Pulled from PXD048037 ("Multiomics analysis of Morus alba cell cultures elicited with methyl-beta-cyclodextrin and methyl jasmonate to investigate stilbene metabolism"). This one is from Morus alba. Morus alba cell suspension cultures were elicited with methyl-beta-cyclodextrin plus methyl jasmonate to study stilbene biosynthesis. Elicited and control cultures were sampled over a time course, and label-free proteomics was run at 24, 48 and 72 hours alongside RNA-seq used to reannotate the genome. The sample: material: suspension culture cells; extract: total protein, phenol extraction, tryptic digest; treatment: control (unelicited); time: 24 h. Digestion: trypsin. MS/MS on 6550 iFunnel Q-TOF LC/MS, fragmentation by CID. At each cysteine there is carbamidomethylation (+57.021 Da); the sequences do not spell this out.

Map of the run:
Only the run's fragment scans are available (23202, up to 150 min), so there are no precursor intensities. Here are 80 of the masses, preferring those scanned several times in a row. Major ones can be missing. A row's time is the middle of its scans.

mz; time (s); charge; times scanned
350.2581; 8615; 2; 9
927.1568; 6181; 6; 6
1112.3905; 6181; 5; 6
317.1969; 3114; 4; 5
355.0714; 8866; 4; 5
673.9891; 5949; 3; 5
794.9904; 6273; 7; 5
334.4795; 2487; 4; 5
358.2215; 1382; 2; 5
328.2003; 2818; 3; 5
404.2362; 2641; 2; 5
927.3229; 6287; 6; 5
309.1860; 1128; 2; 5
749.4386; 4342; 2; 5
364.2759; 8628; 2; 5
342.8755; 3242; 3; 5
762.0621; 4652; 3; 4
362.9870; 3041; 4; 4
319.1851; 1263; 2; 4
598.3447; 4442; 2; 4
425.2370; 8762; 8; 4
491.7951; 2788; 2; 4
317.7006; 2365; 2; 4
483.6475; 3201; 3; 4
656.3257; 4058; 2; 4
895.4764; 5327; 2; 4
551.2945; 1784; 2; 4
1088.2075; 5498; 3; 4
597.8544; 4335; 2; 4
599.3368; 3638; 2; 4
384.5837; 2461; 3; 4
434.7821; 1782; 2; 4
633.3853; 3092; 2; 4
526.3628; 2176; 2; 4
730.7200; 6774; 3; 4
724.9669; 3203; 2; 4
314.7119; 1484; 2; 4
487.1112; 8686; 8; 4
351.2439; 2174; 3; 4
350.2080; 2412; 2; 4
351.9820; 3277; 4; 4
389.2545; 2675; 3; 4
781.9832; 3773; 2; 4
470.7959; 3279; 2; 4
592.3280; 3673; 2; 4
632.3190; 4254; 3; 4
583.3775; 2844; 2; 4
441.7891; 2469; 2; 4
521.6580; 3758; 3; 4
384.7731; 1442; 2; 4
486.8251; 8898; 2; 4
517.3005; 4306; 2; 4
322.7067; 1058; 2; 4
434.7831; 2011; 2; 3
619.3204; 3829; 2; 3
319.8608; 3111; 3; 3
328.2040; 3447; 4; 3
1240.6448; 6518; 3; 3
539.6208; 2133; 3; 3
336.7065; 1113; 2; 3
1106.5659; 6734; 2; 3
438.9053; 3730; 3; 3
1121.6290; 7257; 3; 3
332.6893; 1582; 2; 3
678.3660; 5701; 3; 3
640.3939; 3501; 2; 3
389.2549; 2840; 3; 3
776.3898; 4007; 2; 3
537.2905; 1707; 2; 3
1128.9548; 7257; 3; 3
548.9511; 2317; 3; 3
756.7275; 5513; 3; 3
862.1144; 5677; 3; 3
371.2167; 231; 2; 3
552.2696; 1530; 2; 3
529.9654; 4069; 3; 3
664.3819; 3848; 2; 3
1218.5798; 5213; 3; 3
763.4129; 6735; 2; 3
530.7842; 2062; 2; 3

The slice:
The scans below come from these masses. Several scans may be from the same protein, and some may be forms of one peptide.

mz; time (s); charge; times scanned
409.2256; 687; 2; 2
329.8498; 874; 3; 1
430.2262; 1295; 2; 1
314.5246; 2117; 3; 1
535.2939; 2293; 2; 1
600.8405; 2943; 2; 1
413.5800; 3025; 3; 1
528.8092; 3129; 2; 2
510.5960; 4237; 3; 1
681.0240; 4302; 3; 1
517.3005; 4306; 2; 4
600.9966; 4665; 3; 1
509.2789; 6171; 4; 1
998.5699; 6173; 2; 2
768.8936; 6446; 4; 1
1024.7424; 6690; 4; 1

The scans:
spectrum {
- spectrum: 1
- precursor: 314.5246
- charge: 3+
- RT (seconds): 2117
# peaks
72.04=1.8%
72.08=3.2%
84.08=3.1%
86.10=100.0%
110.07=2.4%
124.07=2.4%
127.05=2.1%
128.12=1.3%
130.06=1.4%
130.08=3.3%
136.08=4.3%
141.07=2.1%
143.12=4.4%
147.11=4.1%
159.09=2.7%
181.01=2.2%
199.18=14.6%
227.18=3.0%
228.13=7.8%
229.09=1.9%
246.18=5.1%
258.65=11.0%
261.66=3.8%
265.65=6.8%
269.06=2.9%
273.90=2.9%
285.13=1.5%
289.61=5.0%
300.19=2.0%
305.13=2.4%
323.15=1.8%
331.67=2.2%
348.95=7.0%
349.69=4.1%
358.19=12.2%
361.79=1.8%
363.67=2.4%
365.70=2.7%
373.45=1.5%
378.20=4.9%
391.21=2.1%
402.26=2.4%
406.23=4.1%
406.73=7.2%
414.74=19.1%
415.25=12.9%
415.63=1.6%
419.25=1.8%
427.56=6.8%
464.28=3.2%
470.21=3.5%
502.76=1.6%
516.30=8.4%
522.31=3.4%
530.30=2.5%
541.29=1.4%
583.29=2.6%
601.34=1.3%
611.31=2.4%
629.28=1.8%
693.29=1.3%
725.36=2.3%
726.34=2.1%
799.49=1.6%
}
Proposed sequence: LLNAHFVK
Confidence: secure
Competing matches: nothing close
Source protein: Upstream activation factor subunit spp27 (L484_023811, W9RFP1, Morus notabilis)
Annotation: imm L/I (86.10); y7++ (414.74); a2 (199.18); y6++ (358.19); internal LN (228.13); y2 (246.18); y7-NH3++ (406.23); y1 (147.11); y6-NH3++ (349.69); internal NAHF (470.21); y1-NH3 (130.08); imm V (72.08); imm K-NH3 (84.08); y4 (530.30); imm H (110.07); y5 (601.34)

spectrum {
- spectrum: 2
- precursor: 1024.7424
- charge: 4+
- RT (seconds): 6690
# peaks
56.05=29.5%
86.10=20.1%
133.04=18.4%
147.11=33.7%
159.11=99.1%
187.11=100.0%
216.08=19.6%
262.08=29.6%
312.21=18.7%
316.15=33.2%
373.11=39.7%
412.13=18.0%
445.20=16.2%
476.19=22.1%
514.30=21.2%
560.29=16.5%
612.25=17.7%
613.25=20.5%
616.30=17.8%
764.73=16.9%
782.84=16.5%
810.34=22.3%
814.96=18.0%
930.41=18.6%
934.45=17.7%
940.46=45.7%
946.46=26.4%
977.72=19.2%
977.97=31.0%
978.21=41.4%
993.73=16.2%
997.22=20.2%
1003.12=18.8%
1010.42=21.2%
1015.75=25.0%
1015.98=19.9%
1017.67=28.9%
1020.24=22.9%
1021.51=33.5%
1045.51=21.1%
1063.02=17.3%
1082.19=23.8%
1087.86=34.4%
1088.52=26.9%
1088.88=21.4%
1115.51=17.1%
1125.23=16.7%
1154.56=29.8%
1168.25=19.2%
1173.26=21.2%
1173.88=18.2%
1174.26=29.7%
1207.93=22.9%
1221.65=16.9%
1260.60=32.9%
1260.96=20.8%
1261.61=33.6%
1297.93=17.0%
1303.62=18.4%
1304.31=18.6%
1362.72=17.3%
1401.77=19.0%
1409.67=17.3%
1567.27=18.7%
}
Proposed sequence: no reliable match

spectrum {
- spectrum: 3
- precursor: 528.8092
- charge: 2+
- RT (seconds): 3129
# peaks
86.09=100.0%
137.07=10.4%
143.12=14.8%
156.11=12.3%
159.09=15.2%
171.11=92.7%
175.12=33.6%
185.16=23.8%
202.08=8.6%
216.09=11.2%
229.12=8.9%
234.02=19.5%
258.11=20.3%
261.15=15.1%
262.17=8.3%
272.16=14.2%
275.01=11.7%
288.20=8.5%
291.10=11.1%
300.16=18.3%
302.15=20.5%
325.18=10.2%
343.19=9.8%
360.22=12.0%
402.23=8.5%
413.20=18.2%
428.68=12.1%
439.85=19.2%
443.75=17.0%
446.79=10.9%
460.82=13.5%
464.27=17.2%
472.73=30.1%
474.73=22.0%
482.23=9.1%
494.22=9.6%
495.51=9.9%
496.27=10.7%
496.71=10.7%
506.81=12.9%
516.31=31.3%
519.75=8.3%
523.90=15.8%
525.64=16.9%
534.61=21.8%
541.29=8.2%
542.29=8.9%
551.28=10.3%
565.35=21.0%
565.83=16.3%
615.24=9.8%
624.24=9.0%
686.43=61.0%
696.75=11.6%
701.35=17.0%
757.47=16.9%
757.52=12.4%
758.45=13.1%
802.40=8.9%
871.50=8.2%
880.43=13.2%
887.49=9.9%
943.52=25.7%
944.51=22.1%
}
Proposed sequence: LGEAGLEVLR
Confidence: secure
Competing matches: nothing close
Source protein: D-3-phosphoglycerate dehydrogenase (L484_004985, W9S6H0, Morus notabilis)
Annotation: imm L/I (86.09); b2 (171.11); y6 (686.43); y4 (516.31); y9 (943.52); internal GEA (258.11); b3 (300.16); y8++ (443.75); y7 (757.47); a2 (143.12); a3 (272.16); y2 (288.20); b6 (541.29)

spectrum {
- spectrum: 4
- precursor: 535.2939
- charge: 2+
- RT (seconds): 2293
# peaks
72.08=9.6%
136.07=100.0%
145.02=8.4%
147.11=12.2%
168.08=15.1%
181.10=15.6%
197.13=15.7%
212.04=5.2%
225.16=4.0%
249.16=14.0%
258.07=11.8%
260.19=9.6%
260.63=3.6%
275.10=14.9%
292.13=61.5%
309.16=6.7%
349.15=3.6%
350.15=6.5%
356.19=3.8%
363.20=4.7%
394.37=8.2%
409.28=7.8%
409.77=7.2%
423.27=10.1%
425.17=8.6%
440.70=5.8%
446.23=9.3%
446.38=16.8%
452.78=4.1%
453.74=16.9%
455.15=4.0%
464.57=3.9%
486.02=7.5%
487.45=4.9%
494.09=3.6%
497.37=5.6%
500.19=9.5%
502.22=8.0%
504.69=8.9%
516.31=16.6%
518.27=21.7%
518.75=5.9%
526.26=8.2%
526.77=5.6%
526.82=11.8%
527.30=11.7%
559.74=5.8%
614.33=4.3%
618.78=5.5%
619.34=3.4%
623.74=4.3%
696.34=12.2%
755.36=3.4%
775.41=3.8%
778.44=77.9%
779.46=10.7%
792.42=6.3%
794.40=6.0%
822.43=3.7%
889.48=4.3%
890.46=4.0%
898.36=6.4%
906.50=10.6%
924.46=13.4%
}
Proposed sequence: YQGANLYIK
Confidence: probable
Competing matches: nothing close
Source protein: Polyadenylate-binding protein (L484_027495, W9RY32, Morus notabilis)
Annotation: imm Y (136.07); y7 (778.44); b2 (292.13); b2-NH3 (275.10); y1 (147.11); y8 (906.50); y3 (423.27); y2 (260.19); precursor-NH3++ (526.77); y8-NH3 (889.48); b3 (349.15)

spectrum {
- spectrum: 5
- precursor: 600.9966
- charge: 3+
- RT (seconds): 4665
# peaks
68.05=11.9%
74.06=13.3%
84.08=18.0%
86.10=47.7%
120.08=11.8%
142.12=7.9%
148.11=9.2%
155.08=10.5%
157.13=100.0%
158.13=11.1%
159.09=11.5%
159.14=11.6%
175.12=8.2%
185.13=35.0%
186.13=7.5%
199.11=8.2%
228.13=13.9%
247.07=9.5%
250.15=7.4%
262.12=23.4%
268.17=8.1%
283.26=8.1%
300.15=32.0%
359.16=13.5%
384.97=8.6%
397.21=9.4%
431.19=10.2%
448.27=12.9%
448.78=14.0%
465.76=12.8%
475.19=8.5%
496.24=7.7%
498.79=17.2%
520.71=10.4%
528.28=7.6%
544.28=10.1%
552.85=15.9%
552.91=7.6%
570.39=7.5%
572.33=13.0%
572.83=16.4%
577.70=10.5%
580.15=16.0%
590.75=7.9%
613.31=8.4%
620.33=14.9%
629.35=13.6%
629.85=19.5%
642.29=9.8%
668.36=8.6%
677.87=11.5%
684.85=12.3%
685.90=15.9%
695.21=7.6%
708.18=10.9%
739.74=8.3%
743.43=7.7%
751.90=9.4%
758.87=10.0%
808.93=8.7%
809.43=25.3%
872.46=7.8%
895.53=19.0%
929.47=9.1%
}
Proposed sequence: ALDMLNFTPLN(deam)GKPIR
Confidence: favoured
Competing matches: nothing close
Source protein: Polyadenylate-binding protein (L484_027495, W9RY32, Morus notabilis), if the peptide is right
Annotation: a2 (157.13); imm L/I (86.10); b2 (185.13); b3 (300.15); internal NF (262.12); y11++ isotope (629.85); y8 (895.53); imm K-NH3 (84.08); y9++ (498.79); y10++ isotope (572.83); y12++ (685.90); y11-H2O++ (620.33); internal LN (228.13); y11++ (629.35); imm T (74.06); y10++ (572.33); y8++ (448.27); imm F (120.08); b4 (431.19); b5 (544.28); internal DM (247.07); y14++ (808.93); y6-NH3 (668.36); y1 (175.12)

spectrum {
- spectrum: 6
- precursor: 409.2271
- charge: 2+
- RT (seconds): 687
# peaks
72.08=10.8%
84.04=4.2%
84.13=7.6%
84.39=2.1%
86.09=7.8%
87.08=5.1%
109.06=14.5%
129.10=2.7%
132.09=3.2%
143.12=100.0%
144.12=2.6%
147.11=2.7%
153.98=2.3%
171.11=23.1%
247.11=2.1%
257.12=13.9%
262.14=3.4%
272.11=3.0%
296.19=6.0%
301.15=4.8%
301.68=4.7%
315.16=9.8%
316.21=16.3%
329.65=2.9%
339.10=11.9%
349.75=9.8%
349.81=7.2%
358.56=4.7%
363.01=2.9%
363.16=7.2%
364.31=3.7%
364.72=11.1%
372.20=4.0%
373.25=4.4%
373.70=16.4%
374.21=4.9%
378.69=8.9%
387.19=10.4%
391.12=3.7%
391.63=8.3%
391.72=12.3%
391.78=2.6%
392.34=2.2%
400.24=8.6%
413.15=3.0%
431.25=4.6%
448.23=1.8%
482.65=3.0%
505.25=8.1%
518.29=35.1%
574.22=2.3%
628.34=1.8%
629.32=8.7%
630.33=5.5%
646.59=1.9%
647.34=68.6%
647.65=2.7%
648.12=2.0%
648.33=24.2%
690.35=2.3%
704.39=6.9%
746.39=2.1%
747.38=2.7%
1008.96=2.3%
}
Proposed sequence: AVESLNGK
Confidence: probable
Competing matches: nothing close
Source protein: Polyadenylate-binding protein (L484_027495, W9RY32, Morus notabilis)
Annotation: a2 (143.12); y6 (647.34); y5 (518.29); b2 (171.11); y7++ (373.70); imm V (72.08); b4 (387.19); y6-H2O++ (315.16); y6-H2O (629.32); imm L/I (86.09); y3-NH3 (301.15); y4 (431.25); y1 (147.11); y1-H2O (129.10); y7 (746.39)

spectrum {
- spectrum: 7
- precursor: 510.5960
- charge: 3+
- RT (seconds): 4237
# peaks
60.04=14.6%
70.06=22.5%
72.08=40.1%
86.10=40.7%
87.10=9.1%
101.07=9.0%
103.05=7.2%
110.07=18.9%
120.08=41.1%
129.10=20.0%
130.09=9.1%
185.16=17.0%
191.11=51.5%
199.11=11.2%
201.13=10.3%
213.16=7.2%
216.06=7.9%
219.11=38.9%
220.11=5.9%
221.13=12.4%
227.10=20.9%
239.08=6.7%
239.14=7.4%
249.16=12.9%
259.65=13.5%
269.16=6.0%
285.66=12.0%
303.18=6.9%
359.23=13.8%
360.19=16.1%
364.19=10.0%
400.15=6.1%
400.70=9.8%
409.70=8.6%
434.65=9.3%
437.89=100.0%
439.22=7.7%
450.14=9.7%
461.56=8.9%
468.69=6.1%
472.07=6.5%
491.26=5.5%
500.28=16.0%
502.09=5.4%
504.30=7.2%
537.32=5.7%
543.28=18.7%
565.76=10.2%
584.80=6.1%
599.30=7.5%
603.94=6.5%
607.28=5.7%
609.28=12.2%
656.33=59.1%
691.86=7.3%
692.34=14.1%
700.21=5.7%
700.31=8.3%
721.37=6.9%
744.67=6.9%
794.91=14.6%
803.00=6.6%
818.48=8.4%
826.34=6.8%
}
Proposed sequence: FAPELEHLVDMTK
Confidence: probable
Competing matches: nothing close
Source protein: Serine/arginine repetitive matrix protein 1 (L484_025301, W9S2F6, Morus notabilis)
Annotation: y11+++ (437.89); y11++ (656.33); a2 (191.11); imm F (120.08); imm L/I (86.10); imm V (72.08); b2 (219.11); imm P (70.06); y1-H2O (129.10); imm H (110.07); y9++ (543.28); b12++ (692.34); y1-NH3 (130.09); y10-NH3++ (599.30); y12++ (691.86)

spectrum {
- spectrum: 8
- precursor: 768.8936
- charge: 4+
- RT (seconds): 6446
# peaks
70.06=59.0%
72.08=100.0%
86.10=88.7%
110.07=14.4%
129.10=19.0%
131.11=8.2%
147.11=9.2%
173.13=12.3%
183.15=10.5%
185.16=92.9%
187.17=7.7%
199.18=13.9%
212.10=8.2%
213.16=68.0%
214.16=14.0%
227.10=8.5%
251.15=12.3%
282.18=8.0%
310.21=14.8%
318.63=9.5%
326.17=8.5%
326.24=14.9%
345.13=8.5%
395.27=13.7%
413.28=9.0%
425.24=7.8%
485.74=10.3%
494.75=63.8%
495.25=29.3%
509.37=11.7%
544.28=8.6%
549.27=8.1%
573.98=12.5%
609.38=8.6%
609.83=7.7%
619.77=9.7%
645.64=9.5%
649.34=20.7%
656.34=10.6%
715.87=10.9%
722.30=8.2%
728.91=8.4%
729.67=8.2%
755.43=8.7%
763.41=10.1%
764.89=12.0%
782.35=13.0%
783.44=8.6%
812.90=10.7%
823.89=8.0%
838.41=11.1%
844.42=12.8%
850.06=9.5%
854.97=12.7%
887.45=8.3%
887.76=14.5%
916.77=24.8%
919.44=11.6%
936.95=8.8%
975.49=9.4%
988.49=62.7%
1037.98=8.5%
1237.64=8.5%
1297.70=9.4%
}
Proposed sequence: VLLSICSLLTDPNPDDPLVPEIAHMYK and a sodium ion in place of a proton (+21.982 Da), position not fixed by the fragments
Confidence: uncertain
Competing matches: nothing close
Source protein: Ubiquitin-conjugating enzyme E2 10 (L484_011471, W9RDV8, Morus notabilis), if the peptide is right
Annotation: imm V (72.08); a2 (185.16); imm L/I (86.10); b2 (213.16); y8++ (494.75); y8 (988.49); imm P (70.06); y11++ (649.34); y1-H2O (129.10); b3 (326.24); internal PLV (310.21); imm H (110.07); b4-H2O (395.27); y8-H2O++ (485.74); y11 (1297.70); y1 (147.11); b4 (413.28); b7-H2O (755.43); y9++ (544.28); internal DPL (326.17); y14++ (823.89); internal DPLV (425.24)

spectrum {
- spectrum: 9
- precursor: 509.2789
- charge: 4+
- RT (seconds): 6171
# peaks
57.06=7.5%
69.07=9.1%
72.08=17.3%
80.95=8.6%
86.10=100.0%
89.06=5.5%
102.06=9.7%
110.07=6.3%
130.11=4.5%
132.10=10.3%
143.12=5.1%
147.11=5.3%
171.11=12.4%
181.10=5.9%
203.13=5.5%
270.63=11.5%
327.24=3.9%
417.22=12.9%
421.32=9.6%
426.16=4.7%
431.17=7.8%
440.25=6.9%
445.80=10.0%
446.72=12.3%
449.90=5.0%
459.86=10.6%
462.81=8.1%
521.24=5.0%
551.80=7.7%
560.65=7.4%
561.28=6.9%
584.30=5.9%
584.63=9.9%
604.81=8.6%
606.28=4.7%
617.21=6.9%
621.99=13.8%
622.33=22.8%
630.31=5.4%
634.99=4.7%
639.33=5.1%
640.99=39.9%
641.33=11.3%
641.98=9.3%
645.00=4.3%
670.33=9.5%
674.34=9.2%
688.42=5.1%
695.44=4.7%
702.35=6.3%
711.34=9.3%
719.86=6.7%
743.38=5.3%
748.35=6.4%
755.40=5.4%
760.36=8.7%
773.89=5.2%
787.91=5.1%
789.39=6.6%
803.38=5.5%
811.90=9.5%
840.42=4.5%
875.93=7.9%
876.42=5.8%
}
Proposed sequence: not identified

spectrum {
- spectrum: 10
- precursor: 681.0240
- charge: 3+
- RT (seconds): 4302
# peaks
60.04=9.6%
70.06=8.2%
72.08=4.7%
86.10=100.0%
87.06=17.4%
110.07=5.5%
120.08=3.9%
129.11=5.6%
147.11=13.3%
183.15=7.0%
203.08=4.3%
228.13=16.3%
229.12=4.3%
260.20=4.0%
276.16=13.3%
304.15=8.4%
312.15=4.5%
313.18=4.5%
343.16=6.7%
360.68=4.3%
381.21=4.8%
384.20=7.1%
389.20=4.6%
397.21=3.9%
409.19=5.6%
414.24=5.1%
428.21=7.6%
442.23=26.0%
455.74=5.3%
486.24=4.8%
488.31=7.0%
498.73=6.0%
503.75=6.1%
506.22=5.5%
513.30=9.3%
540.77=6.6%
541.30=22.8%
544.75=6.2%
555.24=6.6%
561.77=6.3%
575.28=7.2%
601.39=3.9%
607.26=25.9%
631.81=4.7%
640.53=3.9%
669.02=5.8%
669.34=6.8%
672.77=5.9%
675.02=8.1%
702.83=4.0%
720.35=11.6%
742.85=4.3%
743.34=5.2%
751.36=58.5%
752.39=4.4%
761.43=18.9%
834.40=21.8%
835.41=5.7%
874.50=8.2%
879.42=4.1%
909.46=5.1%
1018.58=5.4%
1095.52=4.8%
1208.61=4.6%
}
Proposed sequence: VFHPNINSNGSICLDILK
Confidence: secure
Competing matches: nothing close
Source protein: Ubiquitin-conjugating enzyme E2 10 (L484_011471, W9RDV8, Morus notabilis)
Annotation: imm L/I (86.10); y6 (761.43); imm N (87.06); y1 (147.11); imm S (60.04); imm P (70.06); y7 (874.50); precursor-H2O+++ (675.02); b11-H2O++ (575.28); b3 (384.20); y4 (488.31); b10++ (540.77); b9-NH3++ (503.75); imm H (110.07); y9 (1018.58); b8 (909.46); b12-H2O++ (631.81); imm V (72.08); y2 (260.20); imm F (120.08); y5 (601.39)

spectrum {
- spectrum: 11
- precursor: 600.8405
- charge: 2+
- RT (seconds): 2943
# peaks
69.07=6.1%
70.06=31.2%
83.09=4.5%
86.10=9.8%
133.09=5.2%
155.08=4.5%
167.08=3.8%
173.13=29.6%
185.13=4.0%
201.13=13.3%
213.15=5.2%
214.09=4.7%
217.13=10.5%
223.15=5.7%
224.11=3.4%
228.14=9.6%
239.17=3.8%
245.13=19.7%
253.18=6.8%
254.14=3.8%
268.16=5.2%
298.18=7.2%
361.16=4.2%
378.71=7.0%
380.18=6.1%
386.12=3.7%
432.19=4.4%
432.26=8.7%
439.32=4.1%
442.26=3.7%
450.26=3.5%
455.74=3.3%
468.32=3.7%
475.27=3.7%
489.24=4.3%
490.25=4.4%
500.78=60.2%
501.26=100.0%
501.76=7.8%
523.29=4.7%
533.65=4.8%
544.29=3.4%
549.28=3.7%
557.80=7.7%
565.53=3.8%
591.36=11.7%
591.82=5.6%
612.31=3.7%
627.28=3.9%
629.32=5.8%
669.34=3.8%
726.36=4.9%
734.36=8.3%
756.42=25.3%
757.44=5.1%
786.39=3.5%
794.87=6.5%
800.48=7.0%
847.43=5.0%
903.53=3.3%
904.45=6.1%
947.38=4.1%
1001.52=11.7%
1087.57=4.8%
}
Proposed sequence: LSPFPSPGVATK
Confidence: probable
Competing matches: nothing close
Source protein: GBF-interacting protein 1 N-terminal domain-containing protein (L484_004857, W9QMQ8, Morus notabilis)
Annotation: y10++ (500.78); imm P (70.06); a2 (173.13); y8 (756.42); b2 (201.13); imm L/I (86.10); b3 (298.18); y8++ (378.71); b6 (629.32); precursor-H2O++ (591.82); y11 (1087.57); y11++ (544.29)

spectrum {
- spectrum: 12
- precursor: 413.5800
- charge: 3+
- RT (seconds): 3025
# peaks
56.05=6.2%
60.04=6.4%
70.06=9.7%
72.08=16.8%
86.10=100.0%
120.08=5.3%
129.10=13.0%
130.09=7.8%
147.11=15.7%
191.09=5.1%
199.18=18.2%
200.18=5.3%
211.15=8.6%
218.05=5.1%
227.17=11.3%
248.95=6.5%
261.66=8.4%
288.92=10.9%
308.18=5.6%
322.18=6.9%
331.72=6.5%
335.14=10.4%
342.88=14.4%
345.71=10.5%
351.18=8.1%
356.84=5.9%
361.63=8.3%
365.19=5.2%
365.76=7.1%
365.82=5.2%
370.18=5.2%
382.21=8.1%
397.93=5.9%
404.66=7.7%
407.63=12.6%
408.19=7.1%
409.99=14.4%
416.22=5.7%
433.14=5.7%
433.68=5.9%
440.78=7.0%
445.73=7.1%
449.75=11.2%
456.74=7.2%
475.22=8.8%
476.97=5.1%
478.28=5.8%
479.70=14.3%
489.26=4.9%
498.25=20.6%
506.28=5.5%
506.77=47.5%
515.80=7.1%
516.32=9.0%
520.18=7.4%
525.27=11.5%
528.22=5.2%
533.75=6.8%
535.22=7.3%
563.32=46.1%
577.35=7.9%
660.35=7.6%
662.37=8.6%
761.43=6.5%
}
Proposed sequence: LLNHVLDLSSK
Confidence: probable
Competing matches: nothing close
Source protein: N-alpha-acetyltransferase 50 (L484_004662, W9RJ30, Morus notabilis)
Annotation: imm L/I (86.10); y9++ (506.77); y10++ (563.32); y9-NH3++ (498.25); a2 (199.18); imm V (72.08); y1 (147.11); b2 (227.17); y8++ (449.75); b6++ (345.71); y6 (662.37); internal NHV (351.18); b5 (577.35); y1-NH3 (130.09); y7 (761.43); imm S (60.04); b4 (478.28); internal LNH (365.19)

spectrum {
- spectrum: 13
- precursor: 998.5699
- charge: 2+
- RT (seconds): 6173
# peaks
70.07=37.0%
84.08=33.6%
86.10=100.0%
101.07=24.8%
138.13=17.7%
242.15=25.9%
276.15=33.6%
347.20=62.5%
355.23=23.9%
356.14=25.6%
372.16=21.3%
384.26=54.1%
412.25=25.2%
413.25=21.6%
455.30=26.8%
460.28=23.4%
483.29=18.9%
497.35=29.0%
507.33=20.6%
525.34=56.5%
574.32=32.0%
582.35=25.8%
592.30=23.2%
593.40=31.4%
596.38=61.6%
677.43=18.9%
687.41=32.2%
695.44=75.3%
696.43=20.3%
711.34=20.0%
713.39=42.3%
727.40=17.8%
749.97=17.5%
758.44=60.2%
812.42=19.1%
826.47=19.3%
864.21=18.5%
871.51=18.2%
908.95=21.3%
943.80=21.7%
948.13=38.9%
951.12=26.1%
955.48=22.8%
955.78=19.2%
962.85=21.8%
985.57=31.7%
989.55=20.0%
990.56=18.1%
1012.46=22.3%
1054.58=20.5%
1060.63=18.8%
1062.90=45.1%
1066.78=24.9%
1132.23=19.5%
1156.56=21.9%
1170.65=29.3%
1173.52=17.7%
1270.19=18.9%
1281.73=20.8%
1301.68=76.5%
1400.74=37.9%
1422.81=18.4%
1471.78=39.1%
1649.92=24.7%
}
Proposed sequence: IGLAGLAVMGQNLALNIAEK
Confidence: secure
Competing matches: nothing close
Source protein: 6-phosphogluconate dehydrogenase, decarboxylating (L484_026532, W9QZ41, Morus notabilis)
Annotation: imm L/I (86.10); y12 (1301.68); b8 (695.44); y3 (347.20); b7 (596.38); y7 (758.44); b6 (525.34); a5 (384.26); y14 (1471.78); y13 (1400.74); y2 (276.15); imm K-NH3 (84.08); y6 (687.41); y5 (574.32); y9 (985.57); y11 (1170.65); a6 (497.35); internal GLA (242.15); b5 (412.25); imm Q (101.07); b17 (1649.92); b4 (355.23); y4 (460.28); b6-H2O (507.33); precursor-H2O++ (989.55); b9 (826.47); b8-H2O (677.43); b15 (1422.81); y8 (871.51); y14-H2O++ (727.40)

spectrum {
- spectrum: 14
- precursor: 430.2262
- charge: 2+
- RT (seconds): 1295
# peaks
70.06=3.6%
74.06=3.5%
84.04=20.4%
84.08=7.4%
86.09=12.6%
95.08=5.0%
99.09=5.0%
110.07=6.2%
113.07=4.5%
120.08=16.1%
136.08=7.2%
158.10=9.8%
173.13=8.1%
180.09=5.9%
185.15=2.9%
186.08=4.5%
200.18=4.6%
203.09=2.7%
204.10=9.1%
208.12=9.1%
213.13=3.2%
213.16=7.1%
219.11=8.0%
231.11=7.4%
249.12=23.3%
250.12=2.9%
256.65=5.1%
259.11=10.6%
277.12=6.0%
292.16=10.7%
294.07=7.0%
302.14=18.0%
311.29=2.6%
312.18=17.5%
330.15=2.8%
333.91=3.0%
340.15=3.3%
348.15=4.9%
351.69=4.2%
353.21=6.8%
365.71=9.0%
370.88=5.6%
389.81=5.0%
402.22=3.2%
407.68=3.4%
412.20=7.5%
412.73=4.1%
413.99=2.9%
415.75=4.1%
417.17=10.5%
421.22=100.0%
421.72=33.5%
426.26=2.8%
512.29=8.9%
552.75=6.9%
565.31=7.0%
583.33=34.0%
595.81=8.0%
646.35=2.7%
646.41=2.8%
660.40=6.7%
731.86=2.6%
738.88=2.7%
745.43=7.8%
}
Proposed sequence: EFASLHR
Confidence: probable
Competing matches: nothing close
Source protein: ATP synthase subunit d, mitochondrial (L484_014126, W9SNX9, Morus notabilis)
Annotation: precursor-H2O++ (421.22); y5 (583.33); a2 (249.12); imm E-H2O (84.04); y2 (312.18); imm F (120.08); imm L/I (86.09); y5++ (292.16); b2-H2O (259.11); b4-H2O (417.17); y6++ (365.71); y4 (512.29); y5-H2O (565.31); b2 (277.12); y4++ (256.65); b3-H2O (330.15)

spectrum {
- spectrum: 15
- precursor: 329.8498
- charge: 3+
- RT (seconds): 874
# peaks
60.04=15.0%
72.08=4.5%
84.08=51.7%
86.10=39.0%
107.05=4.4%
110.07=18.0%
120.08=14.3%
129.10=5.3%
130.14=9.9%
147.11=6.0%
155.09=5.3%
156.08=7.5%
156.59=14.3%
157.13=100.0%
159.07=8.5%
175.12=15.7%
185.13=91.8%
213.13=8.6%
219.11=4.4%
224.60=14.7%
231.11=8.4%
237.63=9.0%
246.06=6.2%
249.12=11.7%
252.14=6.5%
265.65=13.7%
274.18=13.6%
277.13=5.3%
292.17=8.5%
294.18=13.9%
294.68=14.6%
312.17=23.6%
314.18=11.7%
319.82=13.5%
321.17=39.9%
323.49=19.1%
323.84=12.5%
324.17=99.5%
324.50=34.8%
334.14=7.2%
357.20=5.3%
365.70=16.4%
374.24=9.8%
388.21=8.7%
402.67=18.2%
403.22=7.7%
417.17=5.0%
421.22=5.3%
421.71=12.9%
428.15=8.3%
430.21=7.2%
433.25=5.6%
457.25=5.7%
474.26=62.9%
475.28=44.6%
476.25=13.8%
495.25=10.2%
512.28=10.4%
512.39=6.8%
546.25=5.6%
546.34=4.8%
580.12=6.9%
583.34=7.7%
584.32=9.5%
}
Against scan 14, the neutral mass is about 128.09 Da heavier. Shared peaks include that scan's y2, y4, y5, y5++ and y6++.
Proposed sequence: KEFASLHR
Confidence: secure
Competing matches: nothing close
Source protein: ATP synthase subunit d, mitochondrial (L484_014126, W9SNX9, Morus notabilis)
Annotation: precursor-NH3+++ (324.17); imm K-NH3 (84.08); imm L/I (86.10); y2 (312.17); imm H (110.07); y6++ (365.70); y1 (175.12); imm S (60.04); y2++ (156.59); imm F (120.08); b4 (476.25); y7-NH3++ (421.71); y4 (512.28); y4-NH3 (495.25); y3++ (213.13); y5++ (292.17); y5 (583.34); y7++ (430.21); b5-NH3 (546.25); y6-NH3++ (357.20); y7-H2O++ (421.22)

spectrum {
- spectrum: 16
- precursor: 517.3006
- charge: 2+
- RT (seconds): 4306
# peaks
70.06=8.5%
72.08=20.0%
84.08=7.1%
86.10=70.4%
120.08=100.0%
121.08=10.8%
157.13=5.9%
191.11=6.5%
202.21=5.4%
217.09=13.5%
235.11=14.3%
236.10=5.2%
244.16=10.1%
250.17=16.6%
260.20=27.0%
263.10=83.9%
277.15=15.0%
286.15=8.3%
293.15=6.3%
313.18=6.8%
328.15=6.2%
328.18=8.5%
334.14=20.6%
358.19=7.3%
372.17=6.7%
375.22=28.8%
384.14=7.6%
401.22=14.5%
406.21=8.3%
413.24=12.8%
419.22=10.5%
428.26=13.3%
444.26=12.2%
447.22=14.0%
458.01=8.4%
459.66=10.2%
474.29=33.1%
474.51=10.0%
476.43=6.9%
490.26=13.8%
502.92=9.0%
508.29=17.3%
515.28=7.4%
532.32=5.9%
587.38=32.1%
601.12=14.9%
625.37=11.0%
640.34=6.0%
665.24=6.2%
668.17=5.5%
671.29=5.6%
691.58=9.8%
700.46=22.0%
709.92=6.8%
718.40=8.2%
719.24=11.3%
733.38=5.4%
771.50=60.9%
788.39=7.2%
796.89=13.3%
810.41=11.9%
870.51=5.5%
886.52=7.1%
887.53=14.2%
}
Proposed sequence: FDALLVDLK
Confidence: secure
Competing matches: nothing close
Source protein: ATP synthase subunit d, mitochondrial (L484_014126, W9SNX9, Morus notabilis)
Annotation: imm F (120.08); b2 (263.10); imm L/I (86.10); y7 (771.50); y4 (474.29); y5 (587.38); y3 (375.22); y2 (260.20); y6 (700.46); b3 (334.14); imm V (72.08); precursor-H2O++ (508.29); a2 (235.11); b4 (447.22); imm F isotope (121.08); a4 (419.22); y3-NH3 (358.19); y8 (886.52)

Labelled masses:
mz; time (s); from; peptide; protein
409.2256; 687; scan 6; AVESLNGK; Polyadenylate-binding protein (W9RY32)
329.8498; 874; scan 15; KEFASLHR; ATP synthase subunit d, mitochondrial (W9SNX9)
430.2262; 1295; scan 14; EFASLHR; ATP synthase subunit d, mitochondrial (W9SNX9)
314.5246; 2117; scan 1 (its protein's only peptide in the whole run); LLNAHFVK; Upstream activation factor subunit spp27 (W9RFP1) (rests on one peptide)
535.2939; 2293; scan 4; YQGANLYIK; Polyadenylate-binding protein (W9RY32)
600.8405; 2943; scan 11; LSPFPSPGVATK; GBF-interacting protein 1 N-terminal domain-containing protein (W9QMQ8)
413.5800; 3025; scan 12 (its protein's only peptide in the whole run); LLNHVLDLSSK; N-alpha-acetyltransferase 50 (W9RJ30) (rests on one peptide)
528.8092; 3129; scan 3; LGEAGLEVLR; D-3-phosphoglycerate dehydrogenase (W9S6H0)
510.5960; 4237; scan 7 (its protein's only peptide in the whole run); FAPELEHLVDMTK; Serine/arginine repetitive matrix protein 1 (W9S2F6) (rests on one peptide)
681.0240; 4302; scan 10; VFHPNINSNGSICLDILK; Ubiquitin-conjugating enzyme E2 10 (W9RDV8)
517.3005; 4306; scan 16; FDALLVDLK; ATP synthase subunit d, mitochondrial (W9SNX9)
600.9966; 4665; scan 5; ALDMLNFTPLN(deam)GKPIR (uncertain); Polyadenylate-binding protein (W9RY32), if the peptide is right
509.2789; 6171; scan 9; unknown; -
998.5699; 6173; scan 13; IGLAGLAVMGQNLALNIAEK; 6-phosphogluconate dehydrogenase, decarboxylating (W9QZ41)
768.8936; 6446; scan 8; VLLSICSLLTDPNPDDPLVPEIAHMYK, carrying a sodium ion in place of a proton (+21.982 Da) at an undetermined site (only a guess); Ubiquitin-conjugating enzyme E2 10 (W9RDV8), if the peptide is right
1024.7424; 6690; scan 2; unknown; -

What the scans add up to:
- Scans 4 and 6: 2 peptides of Polyadenylate-binding protein (L484_027495, W9RY32, Morus notabilis). These scans cover residues 265-272 and 309-317 of its 651 residues. Scan 5 may belong here too.
- Scans 14, 15 and 16: 3 peptides of ATP synthase subunit d, mitochondrial (L484_014126, W9SNX9, Morus notabilis). These scans cover residues 35-42 and 103-111 of its 168 residues.